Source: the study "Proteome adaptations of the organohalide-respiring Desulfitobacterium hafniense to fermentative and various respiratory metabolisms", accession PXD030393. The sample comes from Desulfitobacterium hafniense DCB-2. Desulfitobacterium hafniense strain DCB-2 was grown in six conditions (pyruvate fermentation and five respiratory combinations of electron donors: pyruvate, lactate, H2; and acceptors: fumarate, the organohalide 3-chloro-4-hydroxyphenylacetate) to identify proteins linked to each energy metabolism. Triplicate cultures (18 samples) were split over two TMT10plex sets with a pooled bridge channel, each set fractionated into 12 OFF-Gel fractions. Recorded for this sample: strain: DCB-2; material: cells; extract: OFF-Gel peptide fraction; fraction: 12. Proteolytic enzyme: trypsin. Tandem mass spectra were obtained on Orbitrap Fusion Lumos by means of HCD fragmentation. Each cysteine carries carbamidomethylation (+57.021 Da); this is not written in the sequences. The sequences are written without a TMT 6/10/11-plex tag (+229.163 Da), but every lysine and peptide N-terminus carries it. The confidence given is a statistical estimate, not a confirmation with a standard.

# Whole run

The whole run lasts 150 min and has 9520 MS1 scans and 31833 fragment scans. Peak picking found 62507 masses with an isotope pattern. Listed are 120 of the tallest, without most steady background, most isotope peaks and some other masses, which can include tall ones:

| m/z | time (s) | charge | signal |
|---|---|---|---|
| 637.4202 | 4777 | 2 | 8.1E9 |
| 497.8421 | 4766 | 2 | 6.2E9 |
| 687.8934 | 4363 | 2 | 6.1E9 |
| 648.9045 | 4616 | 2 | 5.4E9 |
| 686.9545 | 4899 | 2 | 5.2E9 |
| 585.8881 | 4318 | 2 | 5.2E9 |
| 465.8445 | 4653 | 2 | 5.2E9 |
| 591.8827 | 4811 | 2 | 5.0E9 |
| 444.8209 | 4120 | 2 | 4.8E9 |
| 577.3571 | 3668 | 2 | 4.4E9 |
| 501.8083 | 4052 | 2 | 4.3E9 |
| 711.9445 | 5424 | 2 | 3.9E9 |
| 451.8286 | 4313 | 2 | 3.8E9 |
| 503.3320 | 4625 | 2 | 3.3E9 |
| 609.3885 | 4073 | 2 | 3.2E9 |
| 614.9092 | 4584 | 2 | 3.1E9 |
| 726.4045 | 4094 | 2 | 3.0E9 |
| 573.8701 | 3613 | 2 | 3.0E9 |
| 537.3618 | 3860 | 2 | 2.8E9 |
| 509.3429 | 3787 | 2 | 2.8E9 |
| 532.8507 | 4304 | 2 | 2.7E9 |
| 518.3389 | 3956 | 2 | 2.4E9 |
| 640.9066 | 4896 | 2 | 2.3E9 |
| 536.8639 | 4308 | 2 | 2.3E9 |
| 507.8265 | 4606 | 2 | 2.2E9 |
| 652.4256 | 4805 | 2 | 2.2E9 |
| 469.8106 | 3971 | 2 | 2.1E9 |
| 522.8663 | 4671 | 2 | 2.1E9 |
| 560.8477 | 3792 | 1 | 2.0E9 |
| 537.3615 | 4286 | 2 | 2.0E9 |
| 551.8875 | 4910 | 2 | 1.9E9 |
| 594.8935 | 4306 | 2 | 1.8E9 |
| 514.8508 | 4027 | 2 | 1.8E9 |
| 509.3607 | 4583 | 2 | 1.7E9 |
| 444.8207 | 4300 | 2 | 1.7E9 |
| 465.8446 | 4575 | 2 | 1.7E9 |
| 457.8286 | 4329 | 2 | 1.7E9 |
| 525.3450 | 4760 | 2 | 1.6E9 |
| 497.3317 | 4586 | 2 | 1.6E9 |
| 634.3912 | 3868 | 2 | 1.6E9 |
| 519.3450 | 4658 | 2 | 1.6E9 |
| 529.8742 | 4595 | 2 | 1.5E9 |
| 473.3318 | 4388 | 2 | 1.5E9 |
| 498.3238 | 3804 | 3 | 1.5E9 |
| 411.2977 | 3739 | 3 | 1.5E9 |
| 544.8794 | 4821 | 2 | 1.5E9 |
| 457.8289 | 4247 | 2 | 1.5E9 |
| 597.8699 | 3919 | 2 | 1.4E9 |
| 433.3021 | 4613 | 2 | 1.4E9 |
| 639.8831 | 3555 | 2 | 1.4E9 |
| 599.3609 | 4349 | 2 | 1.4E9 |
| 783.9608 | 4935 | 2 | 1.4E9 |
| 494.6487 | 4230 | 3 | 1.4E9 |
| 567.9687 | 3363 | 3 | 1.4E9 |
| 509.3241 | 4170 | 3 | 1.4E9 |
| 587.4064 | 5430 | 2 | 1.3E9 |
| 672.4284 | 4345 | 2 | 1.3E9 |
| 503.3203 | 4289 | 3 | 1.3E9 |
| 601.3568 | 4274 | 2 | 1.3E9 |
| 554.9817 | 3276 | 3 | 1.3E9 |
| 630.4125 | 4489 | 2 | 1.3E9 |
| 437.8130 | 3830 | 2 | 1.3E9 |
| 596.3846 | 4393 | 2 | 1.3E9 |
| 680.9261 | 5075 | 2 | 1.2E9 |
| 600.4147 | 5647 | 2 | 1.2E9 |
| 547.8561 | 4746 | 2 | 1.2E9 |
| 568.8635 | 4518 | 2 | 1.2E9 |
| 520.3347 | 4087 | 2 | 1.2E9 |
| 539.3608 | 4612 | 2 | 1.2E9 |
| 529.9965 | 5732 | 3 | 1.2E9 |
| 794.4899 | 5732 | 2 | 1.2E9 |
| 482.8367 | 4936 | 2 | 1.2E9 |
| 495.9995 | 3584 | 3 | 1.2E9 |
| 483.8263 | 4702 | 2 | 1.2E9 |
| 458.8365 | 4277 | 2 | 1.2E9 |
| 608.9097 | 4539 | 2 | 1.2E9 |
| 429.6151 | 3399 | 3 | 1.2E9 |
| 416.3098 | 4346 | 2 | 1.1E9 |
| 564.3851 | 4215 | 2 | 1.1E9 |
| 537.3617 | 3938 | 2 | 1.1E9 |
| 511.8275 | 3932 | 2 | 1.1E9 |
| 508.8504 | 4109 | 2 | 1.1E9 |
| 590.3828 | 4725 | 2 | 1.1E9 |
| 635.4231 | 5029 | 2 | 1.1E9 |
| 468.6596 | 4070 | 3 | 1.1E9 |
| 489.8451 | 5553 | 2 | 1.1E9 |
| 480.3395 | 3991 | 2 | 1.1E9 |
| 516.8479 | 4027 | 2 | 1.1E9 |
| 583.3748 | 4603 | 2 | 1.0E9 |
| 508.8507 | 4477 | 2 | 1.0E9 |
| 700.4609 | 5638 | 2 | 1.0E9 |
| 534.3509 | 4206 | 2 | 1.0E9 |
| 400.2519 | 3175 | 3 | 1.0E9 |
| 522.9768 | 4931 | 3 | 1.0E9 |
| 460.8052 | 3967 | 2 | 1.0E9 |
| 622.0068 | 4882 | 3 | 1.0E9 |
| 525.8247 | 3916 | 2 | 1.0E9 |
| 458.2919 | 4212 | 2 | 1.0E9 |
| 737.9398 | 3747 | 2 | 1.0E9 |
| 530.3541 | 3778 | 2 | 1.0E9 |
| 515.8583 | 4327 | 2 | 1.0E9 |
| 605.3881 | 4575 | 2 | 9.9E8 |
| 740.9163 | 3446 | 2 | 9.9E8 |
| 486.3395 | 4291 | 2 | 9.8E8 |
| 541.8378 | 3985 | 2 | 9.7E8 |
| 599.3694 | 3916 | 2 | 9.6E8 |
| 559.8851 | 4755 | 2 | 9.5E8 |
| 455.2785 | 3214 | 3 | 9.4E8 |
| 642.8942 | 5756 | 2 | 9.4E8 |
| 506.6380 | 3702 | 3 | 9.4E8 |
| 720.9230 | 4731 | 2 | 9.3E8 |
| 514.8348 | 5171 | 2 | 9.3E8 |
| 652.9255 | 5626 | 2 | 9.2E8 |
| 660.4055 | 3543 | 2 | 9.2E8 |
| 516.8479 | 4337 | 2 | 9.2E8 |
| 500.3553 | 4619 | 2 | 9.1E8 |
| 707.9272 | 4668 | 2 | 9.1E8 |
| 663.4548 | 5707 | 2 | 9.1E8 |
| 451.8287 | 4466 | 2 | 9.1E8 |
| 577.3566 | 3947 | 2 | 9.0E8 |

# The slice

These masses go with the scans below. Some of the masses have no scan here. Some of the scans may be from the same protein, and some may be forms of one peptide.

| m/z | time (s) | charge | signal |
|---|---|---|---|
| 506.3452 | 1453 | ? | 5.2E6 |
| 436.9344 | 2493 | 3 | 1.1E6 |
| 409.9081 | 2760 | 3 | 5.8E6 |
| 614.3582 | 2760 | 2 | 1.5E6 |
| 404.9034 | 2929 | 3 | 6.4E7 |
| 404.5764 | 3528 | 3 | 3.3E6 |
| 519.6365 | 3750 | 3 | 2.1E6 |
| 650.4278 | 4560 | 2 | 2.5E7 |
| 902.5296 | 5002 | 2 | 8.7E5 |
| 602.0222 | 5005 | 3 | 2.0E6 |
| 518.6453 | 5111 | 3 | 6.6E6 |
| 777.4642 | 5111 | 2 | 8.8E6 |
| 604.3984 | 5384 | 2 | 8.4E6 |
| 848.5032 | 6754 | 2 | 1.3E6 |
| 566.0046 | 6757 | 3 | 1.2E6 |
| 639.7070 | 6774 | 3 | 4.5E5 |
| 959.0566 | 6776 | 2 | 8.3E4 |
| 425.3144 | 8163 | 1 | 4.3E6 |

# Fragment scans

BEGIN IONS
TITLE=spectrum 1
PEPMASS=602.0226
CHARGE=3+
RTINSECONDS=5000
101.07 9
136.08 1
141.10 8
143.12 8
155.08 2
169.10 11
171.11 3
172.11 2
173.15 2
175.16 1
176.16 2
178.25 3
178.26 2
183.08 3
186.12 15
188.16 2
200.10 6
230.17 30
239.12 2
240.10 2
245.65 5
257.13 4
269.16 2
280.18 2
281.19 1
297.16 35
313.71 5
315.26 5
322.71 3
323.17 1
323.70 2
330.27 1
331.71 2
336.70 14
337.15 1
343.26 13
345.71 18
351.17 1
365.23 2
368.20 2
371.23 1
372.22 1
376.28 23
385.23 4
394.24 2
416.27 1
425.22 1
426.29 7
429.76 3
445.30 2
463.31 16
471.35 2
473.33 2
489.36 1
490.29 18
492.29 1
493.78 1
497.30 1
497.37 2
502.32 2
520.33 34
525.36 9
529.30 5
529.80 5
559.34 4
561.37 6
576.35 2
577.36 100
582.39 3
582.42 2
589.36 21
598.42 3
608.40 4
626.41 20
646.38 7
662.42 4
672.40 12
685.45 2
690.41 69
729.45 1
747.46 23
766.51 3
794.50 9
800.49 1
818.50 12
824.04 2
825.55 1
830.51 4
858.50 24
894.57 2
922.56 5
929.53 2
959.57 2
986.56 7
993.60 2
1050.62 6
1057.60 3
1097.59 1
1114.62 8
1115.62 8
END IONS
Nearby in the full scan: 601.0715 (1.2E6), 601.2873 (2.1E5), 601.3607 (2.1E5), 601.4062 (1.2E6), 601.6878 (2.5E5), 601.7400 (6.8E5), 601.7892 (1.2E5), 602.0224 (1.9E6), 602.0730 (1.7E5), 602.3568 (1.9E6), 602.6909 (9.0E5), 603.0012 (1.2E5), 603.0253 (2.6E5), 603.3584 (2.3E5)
Ion assignments: 376.28 = y1+ +K, 463.31 = y2+ +S, 520.33 = y3+ +G, 577.36 = y4+ +G, 747.46 = y6+ +GL, 818.50 = y7+ +A, 343.26 = b1+ +L, 490.29 = b2+ +M[Oxidation], 589.36 = b3+ +V, 690.41 = b4+ +T, 858.50 = b6+ +PA, 986.56 = b7+ +Q, 1057.60 = b8+ +A, 1114.62 = b9+ +G, 445.30 = y2-H2O+, 502.32 = y3-H2O+, 559.34 = y4-H2O+, 280.18 = y4-H2O++, 729.45 = y6-H2O+, 365.23 = y6-H2O++, 800.49 = y7-H2O+, 929.53 = y8-NH3+, 426.29 = b2-CH4SO+, 525.36 = b3-CH4SO+, 626.41 = b4-CH4SO+, 672.40 = b4-H2O+, 794.50 = b6-CH4SO+, 922.56 = b7-CH4SO+, 993.60 = b8-CH4SO+, 1050.62 = b9-CH4SO+, 1097.59 = b9-NH3+, 315.26 = a1+, 561.37 = a3+, 662.42 = a4+, 830.51 = a6+, 141.10 = int(PA-CO), 143.12 = int(GL-CO), 169.10 = int(PA), 171.11 = int(GL), 172.11 = int(AQ-CO), 200.10 = int(AQ), 257.13 = int(QAG), 297.16 = int(PAQ), 368.20 = int(PAQA), 425.22 = int(PAQAG), 101.07 = Imm-Q, 230.17 = cleaved tag, 1115.62 = b9+ 13C
Potential peptides:
1. LM[Oxidation]VTPAQAGLGGSK (prob. 99%)
From: Nuclease SbcCD subunit C (Dhaf_0760, B8FW38)

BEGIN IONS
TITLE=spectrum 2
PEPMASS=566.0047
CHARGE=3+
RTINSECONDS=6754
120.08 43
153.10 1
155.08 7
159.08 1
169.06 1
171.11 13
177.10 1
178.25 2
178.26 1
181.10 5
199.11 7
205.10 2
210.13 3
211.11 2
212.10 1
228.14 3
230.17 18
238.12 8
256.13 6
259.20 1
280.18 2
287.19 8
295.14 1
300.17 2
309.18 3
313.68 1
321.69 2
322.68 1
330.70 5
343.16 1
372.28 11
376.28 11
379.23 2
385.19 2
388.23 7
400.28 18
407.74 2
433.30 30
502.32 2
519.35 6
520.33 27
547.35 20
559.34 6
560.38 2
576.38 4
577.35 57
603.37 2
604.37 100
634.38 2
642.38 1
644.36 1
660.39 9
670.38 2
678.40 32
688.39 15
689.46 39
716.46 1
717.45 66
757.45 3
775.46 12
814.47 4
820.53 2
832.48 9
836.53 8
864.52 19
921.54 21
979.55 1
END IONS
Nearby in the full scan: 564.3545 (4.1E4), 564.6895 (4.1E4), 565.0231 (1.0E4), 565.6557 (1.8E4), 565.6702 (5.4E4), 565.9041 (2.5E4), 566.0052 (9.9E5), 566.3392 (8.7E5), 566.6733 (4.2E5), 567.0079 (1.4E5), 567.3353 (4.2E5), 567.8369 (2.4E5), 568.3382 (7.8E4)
Ion assignments: 376.28 = y1+ +K, 433.30 = y2+ +G, 520.33 = y3+ +S, 577.35 = y4+ +G, 678.40 = y5+ +T, 775.46 = y6+ +P, 388.23 = y6++, 832.48 = y7+ +G, 979.55 = y8+ +F, 287.19 = b1+ +G, 400.28 = b2+ +L, 547.35 = b3+ +F, 604.37 = b4+ +G, 717.45 = b5+ +I, 864.52 = b6+ +F, 921.54 = b7+ +G, 502.32 = y3-H2O+, 559.34 = y4-H2O+, 280.18 = y4-H2O++, 660.39 = y5-H2O+, 330.70 = y5-H2O++, 757.45 = y6-H2O+, 379.23 = y6-H2O++, 814.47 = y7-H2O+, 407.74 = y7-H2O++, 259.20 = a1+, 372.28 = a2+, 519.35 = a3+, 576.38 = a4+, 689.46 = a5+, 836.53 = a6+, 155.08 = int(GP), 159.08 = int(TG), 171.11 = int(GI), 177.10 = int(FG-CO), 181.10 = int(PT-H2O), 199.11 = int(PT), 205.10 = int(FG), 238.12 = int(GPT-H2O), 256.13 = int(GPT), 343.16 = int(PTGS), 120.08 = Imm-F, 230.17 = cleaved tag
Potential peptides:
1. GLFGIFGPTGSGK (prob. 99%)
From: Nuclease SbcCD subunit C (Dhaf_0760, B8FW38)

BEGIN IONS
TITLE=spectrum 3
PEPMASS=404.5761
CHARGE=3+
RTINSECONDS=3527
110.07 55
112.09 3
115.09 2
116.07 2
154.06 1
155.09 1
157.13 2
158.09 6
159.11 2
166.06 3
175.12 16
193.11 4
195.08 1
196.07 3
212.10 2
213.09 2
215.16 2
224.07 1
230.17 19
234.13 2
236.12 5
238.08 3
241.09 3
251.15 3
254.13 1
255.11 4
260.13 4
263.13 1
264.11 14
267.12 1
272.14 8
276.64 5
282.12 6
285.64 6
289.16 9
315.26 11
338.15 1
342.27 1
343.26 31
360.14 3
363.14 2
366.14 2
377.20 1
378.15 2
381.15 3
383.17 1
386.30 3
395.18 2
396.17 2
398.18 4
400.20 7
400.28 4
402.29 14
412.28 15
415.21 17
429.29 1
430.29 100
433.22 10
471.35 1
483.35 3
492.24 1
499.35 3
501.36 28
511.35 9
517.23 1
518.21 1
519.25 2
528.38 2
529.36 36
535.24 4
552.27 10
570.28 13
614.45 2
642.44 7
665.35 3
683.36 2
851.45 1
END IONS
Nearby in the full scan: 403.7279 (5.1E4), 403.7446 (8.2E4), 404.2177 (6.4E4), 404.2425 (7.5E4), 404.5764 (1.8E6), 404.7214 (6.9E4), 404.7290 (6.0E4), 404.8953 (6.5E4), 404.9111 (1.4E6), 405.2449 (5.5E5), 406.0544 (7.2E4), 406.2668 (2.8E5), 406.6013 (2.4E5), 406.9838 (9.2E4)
Ion assignments: 175.12 = y1+ +R, 289.16 = y2+ +N, 570.28 = y4+ +H[Oxidation]Q, 285.64 = y4++, 683.36 = y5+ +I, 343.26 = b1+ +L, 430.29 = b2+ +S, 529.36 = b3+ +V, 642.44 = b4+ +I, 158.09 = y1-NH3+, 272.14 = y2-NH3+, 400.20 = y3-NH3+, 552.27 = y4-H2O+, 851.45 = y7-H2O+, 412.28 = b2-H2O+, 511.35 = b3-H2O+, 315.26 = a1+, 402.29 = a2+, 501.36 = a3+, 614.45 = a4+, 254.13 = int(H[Oxidation]Q-CO), 282.12 = int(H[Oxidation]Q), 396.17 = int(H[Oxidation]QN), 110.07 = Imm-H, 112.09 = Imm-R-NH3, 230.17 = cleaved tag
Potential peptides:
1. LSVIH[Oxidation]QNR (prob. 65%)
From: Oxidoreductase domain protein (Dhaf_4503, B8FWK6), if the peptide is right

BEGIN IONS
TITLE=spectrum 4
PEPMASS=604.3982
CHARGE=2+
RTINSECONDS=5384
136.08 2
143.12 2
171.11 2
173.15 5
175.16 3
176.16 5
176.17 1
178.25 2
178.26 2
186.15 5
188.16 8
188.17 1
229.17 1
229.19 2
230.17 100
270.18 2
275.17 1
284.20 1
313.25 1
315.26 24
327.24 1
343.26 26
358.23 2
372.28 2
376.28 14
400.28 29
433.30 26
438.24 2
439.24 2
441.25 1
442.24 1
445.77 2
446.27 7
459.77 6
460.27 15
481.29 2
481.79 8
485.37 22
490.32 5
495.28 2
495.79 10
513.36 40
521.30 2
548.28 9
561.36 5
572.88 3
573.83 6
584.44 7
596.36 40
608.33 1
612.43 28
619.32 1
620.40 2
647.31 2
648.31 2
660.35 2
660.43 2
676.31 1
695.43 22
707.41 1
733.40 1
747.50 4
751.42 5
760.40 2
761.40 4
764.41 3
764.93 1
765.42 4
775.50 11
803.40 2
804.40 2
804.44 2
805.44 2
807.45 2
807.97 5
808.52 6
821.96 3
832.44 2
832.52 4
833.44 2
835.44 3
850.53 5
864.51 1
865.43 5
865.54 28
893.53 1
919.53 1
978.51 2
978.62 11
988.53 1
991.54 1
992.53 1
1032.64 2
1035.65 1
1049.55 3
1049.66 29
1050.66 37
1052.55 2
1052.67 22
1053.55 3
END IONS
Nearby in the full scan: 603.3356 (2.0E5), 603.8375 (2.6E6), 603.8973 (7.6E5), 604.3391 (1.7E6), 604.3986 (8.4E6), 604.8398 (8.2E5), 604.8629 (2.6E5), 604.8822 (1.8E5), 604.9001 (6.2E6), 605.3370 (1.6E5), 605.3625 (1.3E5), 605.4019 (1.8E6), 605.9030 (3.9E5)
Ion assignments: 376.28 = y1+ +K, 433.30 = y2+ +G, 596.36 = y3+ +Y, 695.43 = y4+ +V, 808.52 = y5+ +L, 865.54 = y6+ +G, 343.26 = b1+ +L, 400.28 = b2+ +G, 513.36 = b3+ +L, 612.43 = b4+ +V, 775.50 = b5+ +Y, 832.52 = b6+ +G, 315.26 = a1+, 372.28 = a2+, 485.37 = a3+, 584.44 = a4+, 747.50 = a5+, 143.12 = int(GL-CO), 171.11 = int(GL), 270.18 = int(GLV), 136.08 = Imm-Y, 230.17 = cleaved tag
Potential peptides:
1. LGLVYGK (prob. 99%)
From: TPR repeat-containing protein (Dhaf_4942, B8G0J9)
Apparently also in the isolation window: QYSQELANRPILIVANK/4 at m/z 604.61, with 490.32 = y2+, 521.30 = b2+, 561.36 = y3+, 608.33 = b3+, 660.43 = y4+, 865.43 = b5+, 1049.55 = b7+

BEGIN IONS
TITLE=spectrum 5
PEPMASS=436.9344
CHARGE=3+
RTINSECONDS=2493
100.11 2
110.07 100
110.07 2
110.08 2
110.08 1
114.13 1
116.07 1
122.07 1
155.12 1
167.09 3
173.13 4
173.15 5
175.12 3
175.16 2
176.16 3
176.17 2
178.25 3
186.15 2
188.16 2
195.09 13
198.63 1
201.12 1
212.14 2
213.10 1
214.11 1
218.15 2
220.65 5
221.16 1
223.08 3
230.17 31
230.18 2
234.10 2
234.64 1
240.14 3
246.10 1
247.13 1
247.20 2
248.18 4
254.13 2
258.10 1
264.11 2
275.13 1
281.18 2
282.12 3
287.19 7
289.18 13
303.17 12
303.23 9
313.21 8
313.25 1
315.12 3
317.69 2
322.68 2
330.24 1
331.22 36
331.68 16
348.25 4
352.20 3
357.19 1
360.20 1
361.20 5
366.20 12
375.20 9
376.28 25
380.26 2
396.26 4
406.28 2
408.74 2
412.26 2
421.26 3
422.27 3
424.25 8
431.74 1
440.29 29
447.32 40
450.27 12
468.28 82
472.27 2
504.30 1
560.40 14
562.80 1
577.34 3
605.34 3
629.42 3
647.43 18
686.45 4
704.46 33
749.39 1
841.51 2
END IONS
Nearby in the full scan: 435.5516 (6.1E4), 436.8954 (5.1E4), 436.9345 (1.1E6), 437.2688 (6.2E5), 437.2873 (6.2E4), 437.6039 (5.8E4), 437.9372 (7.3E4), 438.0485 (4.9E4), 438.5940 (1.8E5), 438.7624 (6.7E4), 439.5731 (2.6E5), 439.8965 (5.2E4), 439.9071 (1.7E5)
Ion assignments: 376.28 = y1+ +K, 447.32 = y2+ +A, 560.40 = y3+ +L, 647.43 = y4+ +S, 704.46 = y5+ +G, 841.51 = y6+ +H, 421.26 = y6++, 281.18 = y6+++, 331.22 = b1+ +T, 468.28 = b2+ +H, 234.64 = b2++, 605.34 = b3+ +H, 303.17 = b3++, 331.68 = b4++ +G, 749.39 = b5+ +S, 375.20 = b5++, 431.74 = b6++ +L, 629.42 = y4-H2O+, 686.45 = y5-H2O+, 412.26 = y6-H2O++, 450.27 = b2-H2O+, 322.68 = b4-H2O++, 366.20 = b5-H2O++, 303.23 = a1+, 440.29 = a2+, 577.34 = a3+, 167.09 = int(HG-CO), 173.13 = int(SL-CO), 195.09 = int(HG), 201.12 = int(SL), 247.13 = int(HH-CO), 264.11 = int(HGS-H2O), 275.13 = int(HH), 282.12 = int(HGS), 110.07 = Imm-H, 230.17 = cleaved tag
Potential peptides:
1. THHGSLAK (prob. 99%)
From: DEAD/H associated domain protein (Dhaf_1574, B8FP99)

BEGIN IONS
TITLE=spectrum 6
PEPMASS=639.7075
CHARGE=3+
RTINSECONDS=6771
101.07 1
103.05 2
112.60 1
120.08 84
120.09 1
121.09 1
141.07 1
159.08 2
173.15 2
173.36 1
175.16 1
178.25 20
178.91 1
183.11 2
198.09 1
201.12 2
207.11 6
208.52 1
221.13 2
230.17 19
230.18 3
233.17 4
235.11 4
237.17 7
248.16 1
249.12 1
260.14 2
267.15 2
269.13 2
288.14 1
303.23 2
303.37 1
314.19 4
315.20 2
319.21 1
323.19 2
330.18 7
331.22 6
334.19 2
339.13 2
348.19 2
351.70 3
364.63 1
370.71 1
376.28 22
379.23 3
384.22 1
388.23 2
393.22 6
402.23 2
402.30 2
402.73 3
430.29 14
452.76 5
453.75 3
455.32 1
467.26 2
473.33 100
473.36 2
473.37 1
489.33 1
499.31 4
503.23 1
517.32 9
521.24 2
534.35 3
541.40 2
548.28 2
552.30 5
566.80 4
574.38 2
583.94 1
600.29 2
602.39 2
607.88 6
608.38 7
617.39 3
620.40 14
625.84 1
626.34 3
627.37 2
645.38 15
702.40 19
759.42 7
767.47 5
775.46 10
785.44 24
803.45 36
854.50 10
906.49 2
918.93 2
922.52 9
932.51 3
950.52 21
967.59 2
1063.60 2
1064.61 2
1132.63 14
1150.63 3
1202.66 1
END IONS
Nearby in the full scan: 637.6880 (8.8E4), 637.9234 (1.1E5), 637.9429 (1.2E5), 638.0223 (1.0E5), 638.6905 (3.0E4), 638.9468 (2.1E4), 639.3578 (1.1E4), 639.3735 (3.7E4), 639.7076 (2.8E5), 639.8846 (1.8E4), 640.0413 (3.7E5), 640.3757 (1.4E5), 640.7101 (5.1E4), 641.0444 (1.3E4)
Ion assignments: 376.28 = y1+ +K, 473.33 = y2+ +P, 237.17 = y2++, 620.40 = y3+ +F, 767.47 = y4+ +F, 854.50 = y5+ +S, 967.59 = y6+ +I, 331.22 = b1+ +T, 430.29 = b2+ +V, 517.32 = b3+ +S, 645.38 = b4+ +Q, 702.40 = b5+ +G, 803.45 = b6+ +T, 950.52 = b7+ +F, 1063.60 = b8+ +I, 1150.63 = b9+ +S, 455.32 = y2-H2O+, 602.39 = y3-H2O+, 499.31 = b3-H2O+, 627.37 = b4-H2O+, 785.44 = b6-H2O+, 932.51 = b7-H2O+, 1132.63 = b9-H2O+, 303.23 = a1+, 402.30 = a2+, 489.33 = a3+, 617.39 = a4+, 775.46 = a6+, 922.52 = a7+, 141.07 = int(GT-H2O), 159.08 = int(GT), 183.11 = int(IS-H2O), 201.12 = int(IS), 207.11 = int(SF-CO), 221.13 = int(TF-CO), 235.11 = int(SF), 249.12 = int(TF), 330.18 = int(FIS-H2O), 348.19 = int(FIS), 101.07 = Imm-Q, 120.08 = Imm-F, 230.17 = cleaved tag, 1064.61 = b8+ 13C
Potential peptides:
1. TVSQGTFISFFPK (prob. 99%)
From: Transcriptional regulator, LysR family (Dhaf_4866, B8G0C5)

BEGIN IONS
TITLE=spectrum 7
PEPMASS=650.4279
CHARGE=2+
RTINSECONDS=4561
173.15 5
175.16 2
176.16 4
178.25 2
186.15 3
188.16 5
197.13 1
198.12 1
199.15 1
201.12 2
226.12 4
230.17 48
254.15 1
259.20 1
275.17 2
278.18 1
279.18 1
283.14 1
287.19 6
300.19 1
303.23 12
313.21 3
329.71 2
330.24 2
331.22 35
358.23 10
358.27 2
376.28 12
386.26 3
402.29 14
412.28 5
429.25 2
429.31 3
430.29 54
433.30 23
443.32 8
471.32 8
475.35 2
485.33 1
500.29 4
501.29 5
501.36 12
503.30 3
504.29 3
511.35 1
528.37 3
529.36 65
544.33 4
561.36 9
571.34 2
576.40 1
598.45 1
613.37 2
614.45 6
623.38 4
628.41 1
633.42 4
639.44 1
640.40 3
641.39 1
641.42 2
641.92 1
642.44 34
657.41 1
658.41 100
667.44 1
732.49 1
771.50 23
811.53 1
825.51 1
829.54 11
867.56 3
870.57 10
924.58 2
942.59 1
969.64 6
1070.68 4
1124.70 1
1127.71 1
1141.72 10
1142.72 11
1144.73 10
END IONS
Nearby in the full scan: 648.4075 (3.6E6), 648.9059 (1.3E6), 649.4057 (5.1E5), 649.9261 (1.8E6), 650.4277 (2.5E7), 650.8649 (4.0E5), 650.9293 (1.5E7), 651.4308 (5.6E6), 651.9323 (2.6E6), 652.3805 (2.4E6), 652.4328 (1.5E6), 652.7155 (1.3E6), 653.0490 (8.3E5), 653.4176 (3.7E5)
Ion assignments: 376.28 = y1+ +K, 433.30 = y2+ +G, 561.36 = y3+ +Q, 658.41 = y4+ +P, 329.71 = y4++, 771.50 = y5+ +L, 870.57 = y6+ +V, 969.64 = y7+ +V, 331.22 = b1+ +T, 430.29 = b2+ +V, 529.36 = b3+ +V, 642.44 = b4+ +L, 867.56 = b6+ +PQ, 924.58 = b7+ +G, 358.27 = y1-H2O+, 544.33 = y3-NH3+, 640.40 = y4-H2O+, 641.39 = y4-NH3+, 412.28 = b2-H2O+, 511.35 = b3-H2O+, 303.23 = a1+, 402.29 = a2+, 501.36 = a3+, 614.45 = a4+, 641.42 = parent-H2O++, 641.92 = parent-NH3++, 198.12 = int(PQ-CO), 199.15 = int(VV), 226.12 = int(PQ), 283.14 = int(PQG), 230.17 = cleaved tag
Potential peptides:
1. TVVLPQGK (prob. 99%)
From: Nuclease SbcCD subunit C (Dhaf_0760, B8FW38)

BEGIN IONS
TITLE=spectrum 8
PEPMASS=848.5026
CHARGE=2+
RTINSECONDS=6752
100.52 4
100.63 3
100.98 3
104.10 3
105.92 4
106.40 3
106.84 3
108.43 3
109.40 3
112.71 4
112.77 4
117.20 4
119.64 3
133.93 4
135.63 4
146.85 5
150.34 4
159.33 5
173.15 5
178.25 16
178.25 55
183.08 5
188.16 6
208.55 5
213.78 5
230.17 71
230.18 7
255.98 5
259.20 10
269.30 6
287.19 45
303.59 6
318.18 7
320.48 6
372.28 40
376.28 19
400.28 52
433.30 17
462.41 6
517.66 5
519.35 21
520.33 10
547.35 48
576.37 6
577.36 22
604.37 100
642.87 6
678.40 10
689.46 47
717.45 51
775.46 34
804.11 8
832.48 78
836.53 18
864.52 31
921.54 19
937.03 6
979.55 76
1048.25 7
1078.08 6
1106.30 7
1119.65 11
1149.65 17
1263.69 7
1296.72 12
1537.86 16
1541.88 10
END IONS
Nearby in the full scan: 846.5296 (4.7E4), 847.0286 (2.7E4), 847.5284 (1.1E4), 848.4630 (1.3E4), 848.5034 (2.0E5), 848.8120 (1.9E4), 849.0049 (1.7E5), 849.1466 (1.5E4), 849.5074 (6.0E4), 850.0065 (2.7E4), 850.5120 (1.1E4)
Same neutral mass as scan 2, in a different charge state and at about the same time. Recurring here: that scan's y1+, y2+, y3+, y4+, y5+, y6+, y7+ and y8+.
Ion assignments: 376.28 = y1+ +K, 433.30 = y2+ +G, 520.33 = y3+ +S, 577.36 = y4+ +G, 678.40 = y5+ +T, 775.46 = y6+ +P, 832.48 = y7+ +G, 979.55 = y8+ +F, 1149.65 = y10+ +GI, 1296.72 = y11+ +F, 287.19 = b1+ +G, 400.28 = b2+ +L, 547.35 = b3+ +F, 604.37 = b4+ +G, 717.45 = b5+ +I, 864.52 = b6+ +F, 921.54 = b7+ +G, 1119.65 = b9+ +PT, 1263.69 = b11+ +GS, 259.20 = a1+, 372.28 = a2+, 519.35 = a3+, 576.37 = a4+, 689.46 = a5+, 836.53 = a6+, 318.18 = int(LFG), 230.17 = cleaved tag
Potential peptides:
1. GLFGIFGPTGSGK (prob. 99%)
From: Nuclease SbcCD subunit C (Dhaf_0760, B8FW38)

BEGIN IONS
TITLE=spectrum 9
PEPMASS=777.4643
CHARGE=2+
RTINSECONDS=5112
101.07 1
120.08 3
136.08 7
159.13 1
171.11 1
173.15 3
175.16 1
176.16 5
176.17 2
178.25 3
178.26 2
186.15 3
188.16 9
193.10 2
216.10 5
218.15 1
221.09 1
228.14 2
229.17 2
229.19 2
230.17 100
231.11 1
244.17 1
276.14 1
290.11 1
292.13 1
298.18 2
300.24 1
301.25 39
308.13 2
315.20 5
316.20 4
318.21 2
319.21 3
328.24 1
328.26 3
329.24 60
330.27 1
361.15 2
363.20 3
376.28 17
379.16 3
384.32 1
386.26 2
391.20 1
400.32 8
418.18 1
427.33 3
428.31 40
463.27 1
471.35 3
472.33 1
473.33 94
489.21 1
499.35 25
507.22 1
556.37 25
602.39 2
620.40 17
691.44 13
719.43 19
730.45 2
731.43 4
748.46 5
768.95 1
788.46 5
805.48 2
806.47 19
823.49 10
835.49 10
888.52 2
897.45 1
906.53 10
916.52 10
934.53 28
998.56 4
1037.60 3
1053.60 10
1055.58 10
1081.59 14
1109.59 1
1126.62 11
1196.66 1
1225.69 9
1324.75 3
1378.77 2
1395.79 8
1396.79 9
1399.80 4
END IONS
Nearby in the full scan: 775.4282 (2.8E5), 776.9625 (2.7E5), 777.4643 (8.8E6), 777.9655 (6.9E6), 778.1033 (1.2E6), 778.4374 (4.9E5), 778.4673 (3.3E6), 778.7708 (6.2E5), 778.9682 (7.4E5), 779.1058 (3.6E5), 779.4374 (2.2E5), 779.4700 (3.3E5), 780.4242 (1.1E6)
Ion assignments: 376.28 = y1+ +K, 473.33 = y2+ +P, 620.40 = y3+ +F, 748.46 = y4+ +Q, 835.49 = y5+ +S, 998.56 = y6+ +Y, 1055.58 = y7+ +G, 1126.62 = y8+ +A, 1225.69 = y9+ +V, 329.24 = b1+ +V, 428.31 = b2+ +V, 499.35 = b3+ +A, 556.37 = b4+ +G, 719.43 = b5+ +Y, 806.47 = b6+ +S, 934.53 = b7+ +Q, 1081.59 = b8+ +F, 602.39 = y3-H2O+, 730.45 = y4-H2O+, 731.43 = y4-NH3+, 1109.59 = y8-NH3+, 788.46 = b6-H2O+, 916.52 = b7-H2O+, 301.25 = a1+, 400.32 = a2+, 471.35 = a3+, 691.44 = a5+, 906.53 = a7+, 1053.60 = a8+, 768.95 = parent-NH3++, 171.11 = int(VA), 193.10 = int(GY-CO), 216.10 = int(SQ), 221.09 = int(GY), 228.14 = int(VAG), 276.14 = int(QF), 290.11 = int(GYS-H2O), 292.13 = int(AGY), 308.13 = int(GYS), 361.15 = int(YSQ-H2O), 379.16 = int(YSQ), 391.20 = int(VAGY), 101.07 = Imm-Q, 120.08 = Imm-F, 136.08 = Imm-Y, 230.17 = cleaved tag
Potential peptides:
1. VVAGYSQFPK (prob. 99%)
From: Aliphatic sulfonates family ABC transporter, periplsmic ligand-binding protein (Dhaf_3641, B8FQX1)

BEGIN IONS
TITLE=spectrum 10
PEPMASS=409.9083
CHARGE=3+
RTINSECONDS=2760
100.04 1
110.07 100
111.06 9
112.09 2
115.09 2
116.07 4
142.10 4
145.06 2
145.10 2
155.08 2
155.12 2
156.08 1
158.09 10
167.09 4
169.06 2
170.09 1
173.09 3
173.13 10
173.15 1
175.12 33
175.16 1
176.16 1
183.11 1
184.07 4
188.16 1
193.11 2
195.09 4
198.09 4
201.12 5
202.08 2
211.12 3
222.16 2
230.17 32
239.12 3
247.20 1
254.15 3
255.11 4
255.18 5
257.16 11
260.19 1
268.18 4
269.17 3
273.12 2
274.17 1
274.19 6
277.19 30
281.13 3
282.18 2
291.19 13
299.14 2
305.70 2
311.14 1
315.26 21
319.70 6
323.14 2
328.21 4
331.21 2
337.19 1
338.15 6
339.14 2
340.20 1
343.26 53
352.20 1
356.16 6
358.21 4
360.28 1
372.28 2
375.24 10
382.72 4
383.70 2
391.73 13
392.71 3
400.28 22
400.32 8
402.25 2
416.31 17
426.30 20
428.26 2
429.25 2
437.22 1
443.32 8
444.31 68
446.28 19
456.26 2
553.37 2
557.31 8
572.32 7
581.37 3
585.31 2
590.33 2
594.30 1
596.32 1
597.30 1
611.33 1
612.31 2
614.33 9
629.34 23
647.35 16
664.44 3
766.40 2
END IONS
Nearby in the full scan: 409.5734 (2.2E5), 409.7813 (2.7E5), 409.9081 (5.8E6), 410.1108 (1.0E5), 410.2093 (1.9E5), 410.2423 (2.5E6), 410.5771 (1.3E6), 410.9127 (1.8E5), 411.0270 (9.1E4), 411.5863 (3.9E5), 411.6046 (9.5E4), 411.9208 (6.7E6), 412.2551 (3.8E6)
Ion assignments: no assignments
Potential peptides: unknown

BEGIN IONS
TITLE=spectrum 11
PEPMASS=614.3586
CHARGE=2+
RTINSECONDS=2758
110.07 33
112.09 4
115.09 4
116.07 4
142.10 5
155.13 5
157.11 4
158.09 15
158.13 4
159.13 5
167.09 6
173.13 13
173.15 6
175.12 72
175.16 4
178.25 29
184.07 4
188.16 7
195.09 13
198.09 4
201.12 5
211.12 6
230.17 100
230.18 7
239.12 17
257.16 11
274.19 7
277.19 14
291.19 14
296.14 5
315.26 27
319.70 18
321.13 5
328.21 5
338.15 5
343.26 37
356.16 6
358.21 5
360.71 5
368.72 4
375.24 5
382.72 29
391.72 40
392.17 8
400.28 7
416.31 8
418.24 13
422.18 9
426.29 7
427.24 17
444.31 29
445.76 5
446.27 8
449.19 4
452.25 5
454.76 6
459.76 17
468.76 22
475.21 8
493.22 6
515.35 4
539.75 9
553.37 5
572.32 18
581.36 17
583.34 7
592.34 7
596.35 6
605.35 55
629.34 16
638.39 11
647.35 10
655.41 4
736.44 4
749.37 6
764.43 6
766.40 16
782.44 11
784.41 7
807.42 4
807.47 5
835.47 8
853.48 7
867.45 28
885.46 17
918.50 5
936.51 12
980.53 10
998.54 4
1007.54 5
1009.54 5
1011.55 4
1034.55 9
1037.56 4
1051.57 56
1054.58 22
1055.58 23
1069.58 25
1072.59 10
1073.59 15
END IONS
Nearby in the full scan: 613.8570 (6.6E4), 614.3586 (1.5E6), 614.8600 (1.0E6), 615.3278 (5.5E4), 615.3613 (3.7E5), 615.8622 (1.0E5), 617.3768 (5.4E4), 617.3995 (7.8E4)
Ion assignments: no assignments
Potential peptides: unknown

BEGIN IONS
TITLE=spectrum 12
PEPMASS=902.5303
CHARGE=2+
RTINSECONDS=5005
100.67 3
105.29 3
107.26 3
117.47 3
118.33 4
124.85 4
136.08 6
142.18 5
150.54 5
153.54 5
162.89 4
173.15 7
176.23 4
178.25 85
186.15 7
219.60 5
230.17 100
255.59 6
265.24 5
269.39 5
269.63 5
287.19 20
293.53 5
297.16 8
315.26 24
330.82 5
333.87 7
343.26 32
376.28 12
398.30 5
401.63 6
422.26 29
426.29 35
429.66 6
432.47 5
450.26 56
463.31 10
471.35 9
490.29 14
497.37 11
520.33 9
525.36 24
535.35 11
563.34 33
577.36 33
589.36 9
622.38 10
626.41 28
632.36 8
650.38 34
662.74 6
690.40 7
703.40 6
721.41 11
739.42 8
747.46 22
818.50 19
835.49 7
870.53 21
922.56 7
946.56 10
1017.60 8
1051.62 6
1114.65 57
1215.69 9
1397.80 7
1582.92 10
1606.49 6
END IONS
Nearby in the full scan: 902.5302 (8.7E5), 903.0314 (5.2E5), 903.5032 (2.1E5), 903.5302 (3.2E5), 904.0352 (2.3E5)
The same neutral mass as scan 1, at another charge and at about the same time. Recurring here: scan 1's b3+, b4+, y1+, y2+, y3+, y4+, y6+ and y7+.
Ion assignments: 376.28 = y1+ +K, 463.31 = y2+ +S, 520.33 = y3+ +G, 577.36 = y4+ +G, 747.46 = y6+ +GL, 818.50 = y7+ +A, 946.56 = y8+ +Q, 1017.60 = y9+ +A, 1114.65 = y10+ +P, 1215.69 = y11+ +T, 343.26 = b1+ +L, 490.29 = b2+ +M[Oxidation], 589.36 = b3+ +V, 690.40 = b4+ +T, 1397.80 = y13-CH4SO+, 426.29 = b2-CH4SO+, 525.36 = b3-CH4SO+, 626.41 = b4-CH4SO+, 922.56 = b7-CH4SO+, 315.26 = a1+, 870.53 = parent-CH4SO++, 297.16 = int(PAQ), 230.17 = cleaved tag
Potential peptides:
1. LM[Oxidation]VTPAQAGLGGSK (prob. 99%)
From: Nuclease SbcCD subunit C (Dhaf_0760, B8FW38)

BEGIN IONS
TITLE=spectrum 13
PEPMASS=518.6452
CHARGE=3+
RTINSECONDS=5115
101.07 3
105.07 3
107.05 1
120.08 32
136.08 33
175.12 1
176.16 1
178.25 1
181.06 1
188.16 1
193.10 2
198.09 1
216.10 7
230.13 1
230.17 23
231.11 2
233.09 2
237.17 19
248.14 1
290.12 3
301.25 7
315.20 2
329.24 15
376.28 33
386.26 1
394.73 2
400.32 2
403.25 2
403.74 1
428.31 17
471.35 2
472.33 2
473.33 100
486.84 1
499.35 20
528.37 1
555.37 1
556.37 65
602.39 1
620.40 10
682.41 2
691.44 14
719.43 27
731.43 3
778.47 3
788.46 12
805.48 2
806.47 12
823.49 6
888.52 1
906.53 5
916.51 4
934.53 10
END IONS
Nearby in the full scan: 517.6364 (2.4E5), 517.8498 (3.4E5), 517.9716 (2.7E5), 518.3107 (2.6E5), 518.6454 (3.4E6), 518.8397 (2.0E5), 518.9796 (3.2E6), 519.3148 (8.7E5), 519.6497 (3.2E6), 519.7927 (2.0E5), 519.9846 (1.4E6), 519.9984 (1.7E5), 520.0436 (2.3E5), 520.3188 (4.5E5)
Same neutral mass as scan 9, at another charge and at about the same time. Shared peaks include scan 9's b3+, b4+, b5+, b6+, b7+, y1+, y2+ and y3+.
Ion assignments: 376.28 = y1+ +K, 473.33 = y2+ +P, 237.17 = y2++, 620.40 = y3+ +F, 329.24 = b1+ +V, 428.31 = b2+ +V, 499.35 = b3+ +A, 556.37 = b4+ +G, 719.43 = b5+ +Y, 806.47 = b6+ +S, 934.53 = b7+ +Q, 602.39 = y3-H2O+, 731.43 = y4-NH3+, 788.46 = b6-H2O+, 916.51 = b7-H2O+, 301.25 = a1+, 400.32 = a2+, 471.35 = a3+, 528.37 = a4+, 691.44 = a5+, 778.47 = a6+, 906.53 = a7+, 198.09 = int(SQ-H2O), 216.10 = int(SQ), 101.07 = Imm-Q, 120.08 = Imm-F, 136.08 = Imm-Y, 230.17 = cleaved tag
Potential peptides:
1. VVAGYSQFPK (prob. 99%)
From: Aliphatic sulfonates family ABC transporter, periplsmic ligand-binding protein (Dhaf_3641, B8FQX1)

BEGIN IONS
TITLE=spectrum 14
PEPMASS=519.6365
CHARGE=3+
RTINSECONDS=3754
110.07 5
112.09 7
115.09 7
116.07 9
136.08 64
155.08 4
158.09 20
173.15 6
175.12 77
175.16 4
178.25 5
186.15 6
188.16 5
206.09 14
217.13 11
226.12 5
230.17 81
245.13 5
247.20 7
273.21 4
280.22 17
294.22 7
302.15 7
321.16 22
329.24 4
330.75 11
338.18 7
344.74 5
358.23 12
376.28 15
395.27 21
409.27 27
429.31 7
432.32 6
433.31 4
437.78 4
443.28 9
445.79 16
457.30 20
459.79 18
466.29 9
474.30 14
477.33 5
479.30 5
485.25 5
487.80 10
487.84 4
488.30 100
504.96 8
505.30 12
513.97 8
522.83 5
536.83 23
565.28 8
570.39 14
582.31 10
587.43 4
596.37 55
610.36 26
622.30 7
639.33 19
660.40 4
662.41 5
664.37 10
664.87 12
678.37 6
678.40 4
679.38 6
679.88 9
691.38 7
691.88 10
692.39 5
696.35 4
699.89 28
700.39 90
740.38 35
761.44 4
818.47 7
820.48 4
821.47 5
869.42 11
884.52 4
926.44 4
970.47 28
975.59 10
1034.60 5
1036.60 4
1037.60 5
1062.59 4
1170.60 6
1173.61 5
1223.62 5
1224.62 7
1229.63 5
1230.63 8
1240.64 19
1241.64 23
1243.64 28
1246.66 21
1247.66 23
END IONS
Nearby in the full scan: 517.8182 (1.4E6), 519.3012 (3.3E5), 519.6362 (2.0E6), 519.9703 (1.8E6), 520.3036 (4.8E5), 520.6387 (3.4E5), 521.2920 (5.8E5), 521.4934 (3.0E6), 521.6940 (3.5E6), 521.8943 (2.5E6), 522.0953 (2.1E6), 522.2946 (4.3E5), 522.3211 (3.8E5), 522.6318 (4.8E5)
Ion assignments: 175.12 = y1+ +R, 338.18 = y2+ +Y, 485.25 = y3+ +F, 582.31 = y4+ +P, 639.33 = y5+ +G, 740.38 = y6+ +T, 869.42 = y7+ +E, 970.47 = y8+ +T, 587.43 = b1+ +K, 294.22 = b1++, 344.74 = b2++ +T, 409.27 = b3++ +E, 459.79 = b4++ +T, 975.59 = b5+ +G, 488.30 = b5++, 536.83 = b6++ +P, 610.36 = b7++ +F, 158.09 = y1-NH3+, 321.16 = y2-NH3+, 565.28 = y4-NH3+, 622.30 = y5-NH3+, 479.30 = b5-H2O++, 302.15 = int(GPF), 112.09 = Imm-R-NH3, 136.08 = Imm-Y, 230.17 = cleaved tag
Potential peptides:
1. KTETGPFYR (prob. 99%)
From: Uncharacterized protein (Dhaf_0630, B8FV50)

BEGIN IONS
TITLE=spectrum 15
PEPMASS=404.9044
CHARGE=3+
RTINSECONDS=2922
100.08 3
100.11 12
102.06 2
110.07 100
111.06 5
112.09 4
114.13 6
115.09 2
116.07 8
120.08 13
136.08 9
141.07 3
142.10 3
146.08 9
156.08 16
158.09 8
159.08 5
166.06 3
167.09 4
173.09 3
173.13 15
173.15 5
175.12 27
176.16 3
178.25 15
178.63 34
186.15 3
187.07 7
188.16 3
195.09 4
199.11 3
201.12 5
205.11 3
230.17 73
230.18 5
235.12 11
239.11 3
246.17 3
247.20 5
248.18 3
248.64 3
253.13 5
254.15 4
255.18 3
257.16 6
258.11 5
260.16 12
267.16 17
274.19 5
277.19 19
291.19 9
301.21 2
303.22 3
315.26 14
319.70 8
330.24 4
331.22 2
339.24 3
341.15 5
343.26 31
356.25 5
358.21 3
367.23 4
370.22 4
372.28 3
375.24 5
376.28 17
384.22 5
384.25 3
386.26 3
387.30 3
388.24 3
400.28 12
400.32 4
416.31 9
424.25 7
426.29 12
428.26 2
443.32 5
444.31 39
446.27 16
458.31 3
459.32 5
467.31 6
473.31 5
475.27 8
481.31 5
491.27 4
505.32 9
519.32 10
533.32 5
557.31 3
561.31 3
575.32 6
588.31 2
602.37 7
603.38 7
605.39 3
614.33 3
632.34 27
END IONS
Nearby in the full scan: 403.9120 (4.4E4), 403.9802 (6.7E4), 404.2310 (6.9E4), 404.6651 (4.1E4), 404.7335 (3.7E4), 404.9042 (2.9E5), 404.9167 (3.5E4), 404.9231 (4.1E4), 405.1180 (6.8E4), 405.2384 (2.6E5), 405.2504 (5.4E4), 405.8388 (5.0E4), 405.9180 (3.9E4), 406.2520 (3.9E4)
Ion assignments: 175.12 = y1+ +R, 274.19 = y2+ +V, 375.24 = y3+ +T, 446.27 = y4+ +A, 575.32 = y5+ +Q[Deamidated], 632.34 = y6+ +G, 343.26 = b1+ +L, 444.31 = b2+ +T, 291.19 = b3++ +H, 319.70 = b4++ +G, 384.22 = b5++ +Q[Deamidated], 158.09 = y1-NH3+, 257.16 = y2-NH3+, 358.21 = y3-NH3+, 428.26 = y4-H2O+, 557.31 = y5-H2O+, 614.33 = y6-H2O+, 426.29 = b2-H2O+, 315.26 = a1+, 416.31 = a2+, 258.11 = int(GQ[Deamidated]A), 110.07 = Imm-H, 112.09 = Imm-R-NH3, 230.17 = cleaved tag
Potential peptides:
1. LTHGQ[Deamidated]ATVR (prob. 99%)
From: Oxidoreductase domain protein (Dhaf_4503, B8FWK6)

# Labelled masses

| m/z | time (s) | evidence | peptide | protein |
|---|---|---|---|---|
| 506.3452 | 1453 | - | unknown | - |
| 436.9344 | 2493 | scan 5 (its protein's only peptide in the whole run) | THHGSLAK | DEAD/H associated domain protein (B8FP99) (rests on one peptide) |
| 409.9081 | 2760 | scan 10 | unknown | - |
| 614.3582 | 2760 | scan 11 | unknown | - |
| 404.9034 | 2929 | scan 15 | LTHGQ[Deamidated]ATVR | Oxidoreductase domain protein (B8FWK6) |
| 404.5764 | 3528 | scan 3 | LSVIH[Oxidation]QNR (uncertain) | Oxidoreductase domain protein (B8FWK6), if the peptide is right |
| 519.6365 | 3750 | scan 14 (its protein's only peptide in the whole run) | KTETGPFYR | Uncharacterized protein (B8FV50) (rests on one peptide) |
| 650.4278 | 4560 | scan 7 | TVVLPQGK | Nuclease SbcCD subunit C (B8FW38) |
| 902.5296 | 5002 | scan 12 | LM[Oxidation]VTPAQAGLGGSK | Nuclease SbcCD subunit C (B8FW38) |
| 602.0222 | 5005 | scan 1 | LM[Oxidation]VTPAQAGLGGSK | Nuclease SbcCD subunit C (B8FW38) |
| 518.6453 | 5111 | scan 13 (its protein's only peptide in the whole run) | VVAGYSQFPK | Aliphatic sulfonates family ABC transporter, periplsmic ligand-binding protein (B8FQX1) (rests on one peptide) |
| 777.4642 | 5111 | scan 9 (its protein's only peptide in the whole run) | VVAGYSQFPK | Aliphatic sulfonates family ABC transporter, periplsmic ligand-binding protein (B8FQX1) (rests on one peptide) |
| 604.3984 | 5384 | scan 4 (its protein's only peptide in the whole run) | LGLVYGK | TPR repeat-containing protein (B8G0J9) (rests on one peptide) |
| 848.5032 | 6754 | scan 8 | GLFGIFGPTGSGK | Nuclease SbcCD subunit C (B8FW38) |
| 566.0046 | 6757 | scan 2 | GLFGIFGPTGSGK | Nuclease SbcCD subunit C (B8FW38) |
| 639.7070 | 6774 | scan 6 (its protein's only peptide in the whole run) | TVSQGTFISFFPK | Transcriptional regulator, LysR family (B8G0C5) (rests on one peptide) |
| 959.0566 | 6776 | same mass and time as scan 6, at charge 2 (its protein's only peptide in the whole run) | TVSQGTFISFFPK | Transcriptional regulator, LysR family (B8G0C5) (rests on one peptide) |
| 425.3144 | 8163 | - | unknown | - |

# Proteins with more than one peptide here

- Scans 1, 2, 7, 8 and 12: 3 peptides of Nuclease SbcCD subunit C (Dhaf_0760, B8FW38). These scans cover residues 29-41, 145-152 and 1146-1159 of its 1165 residues.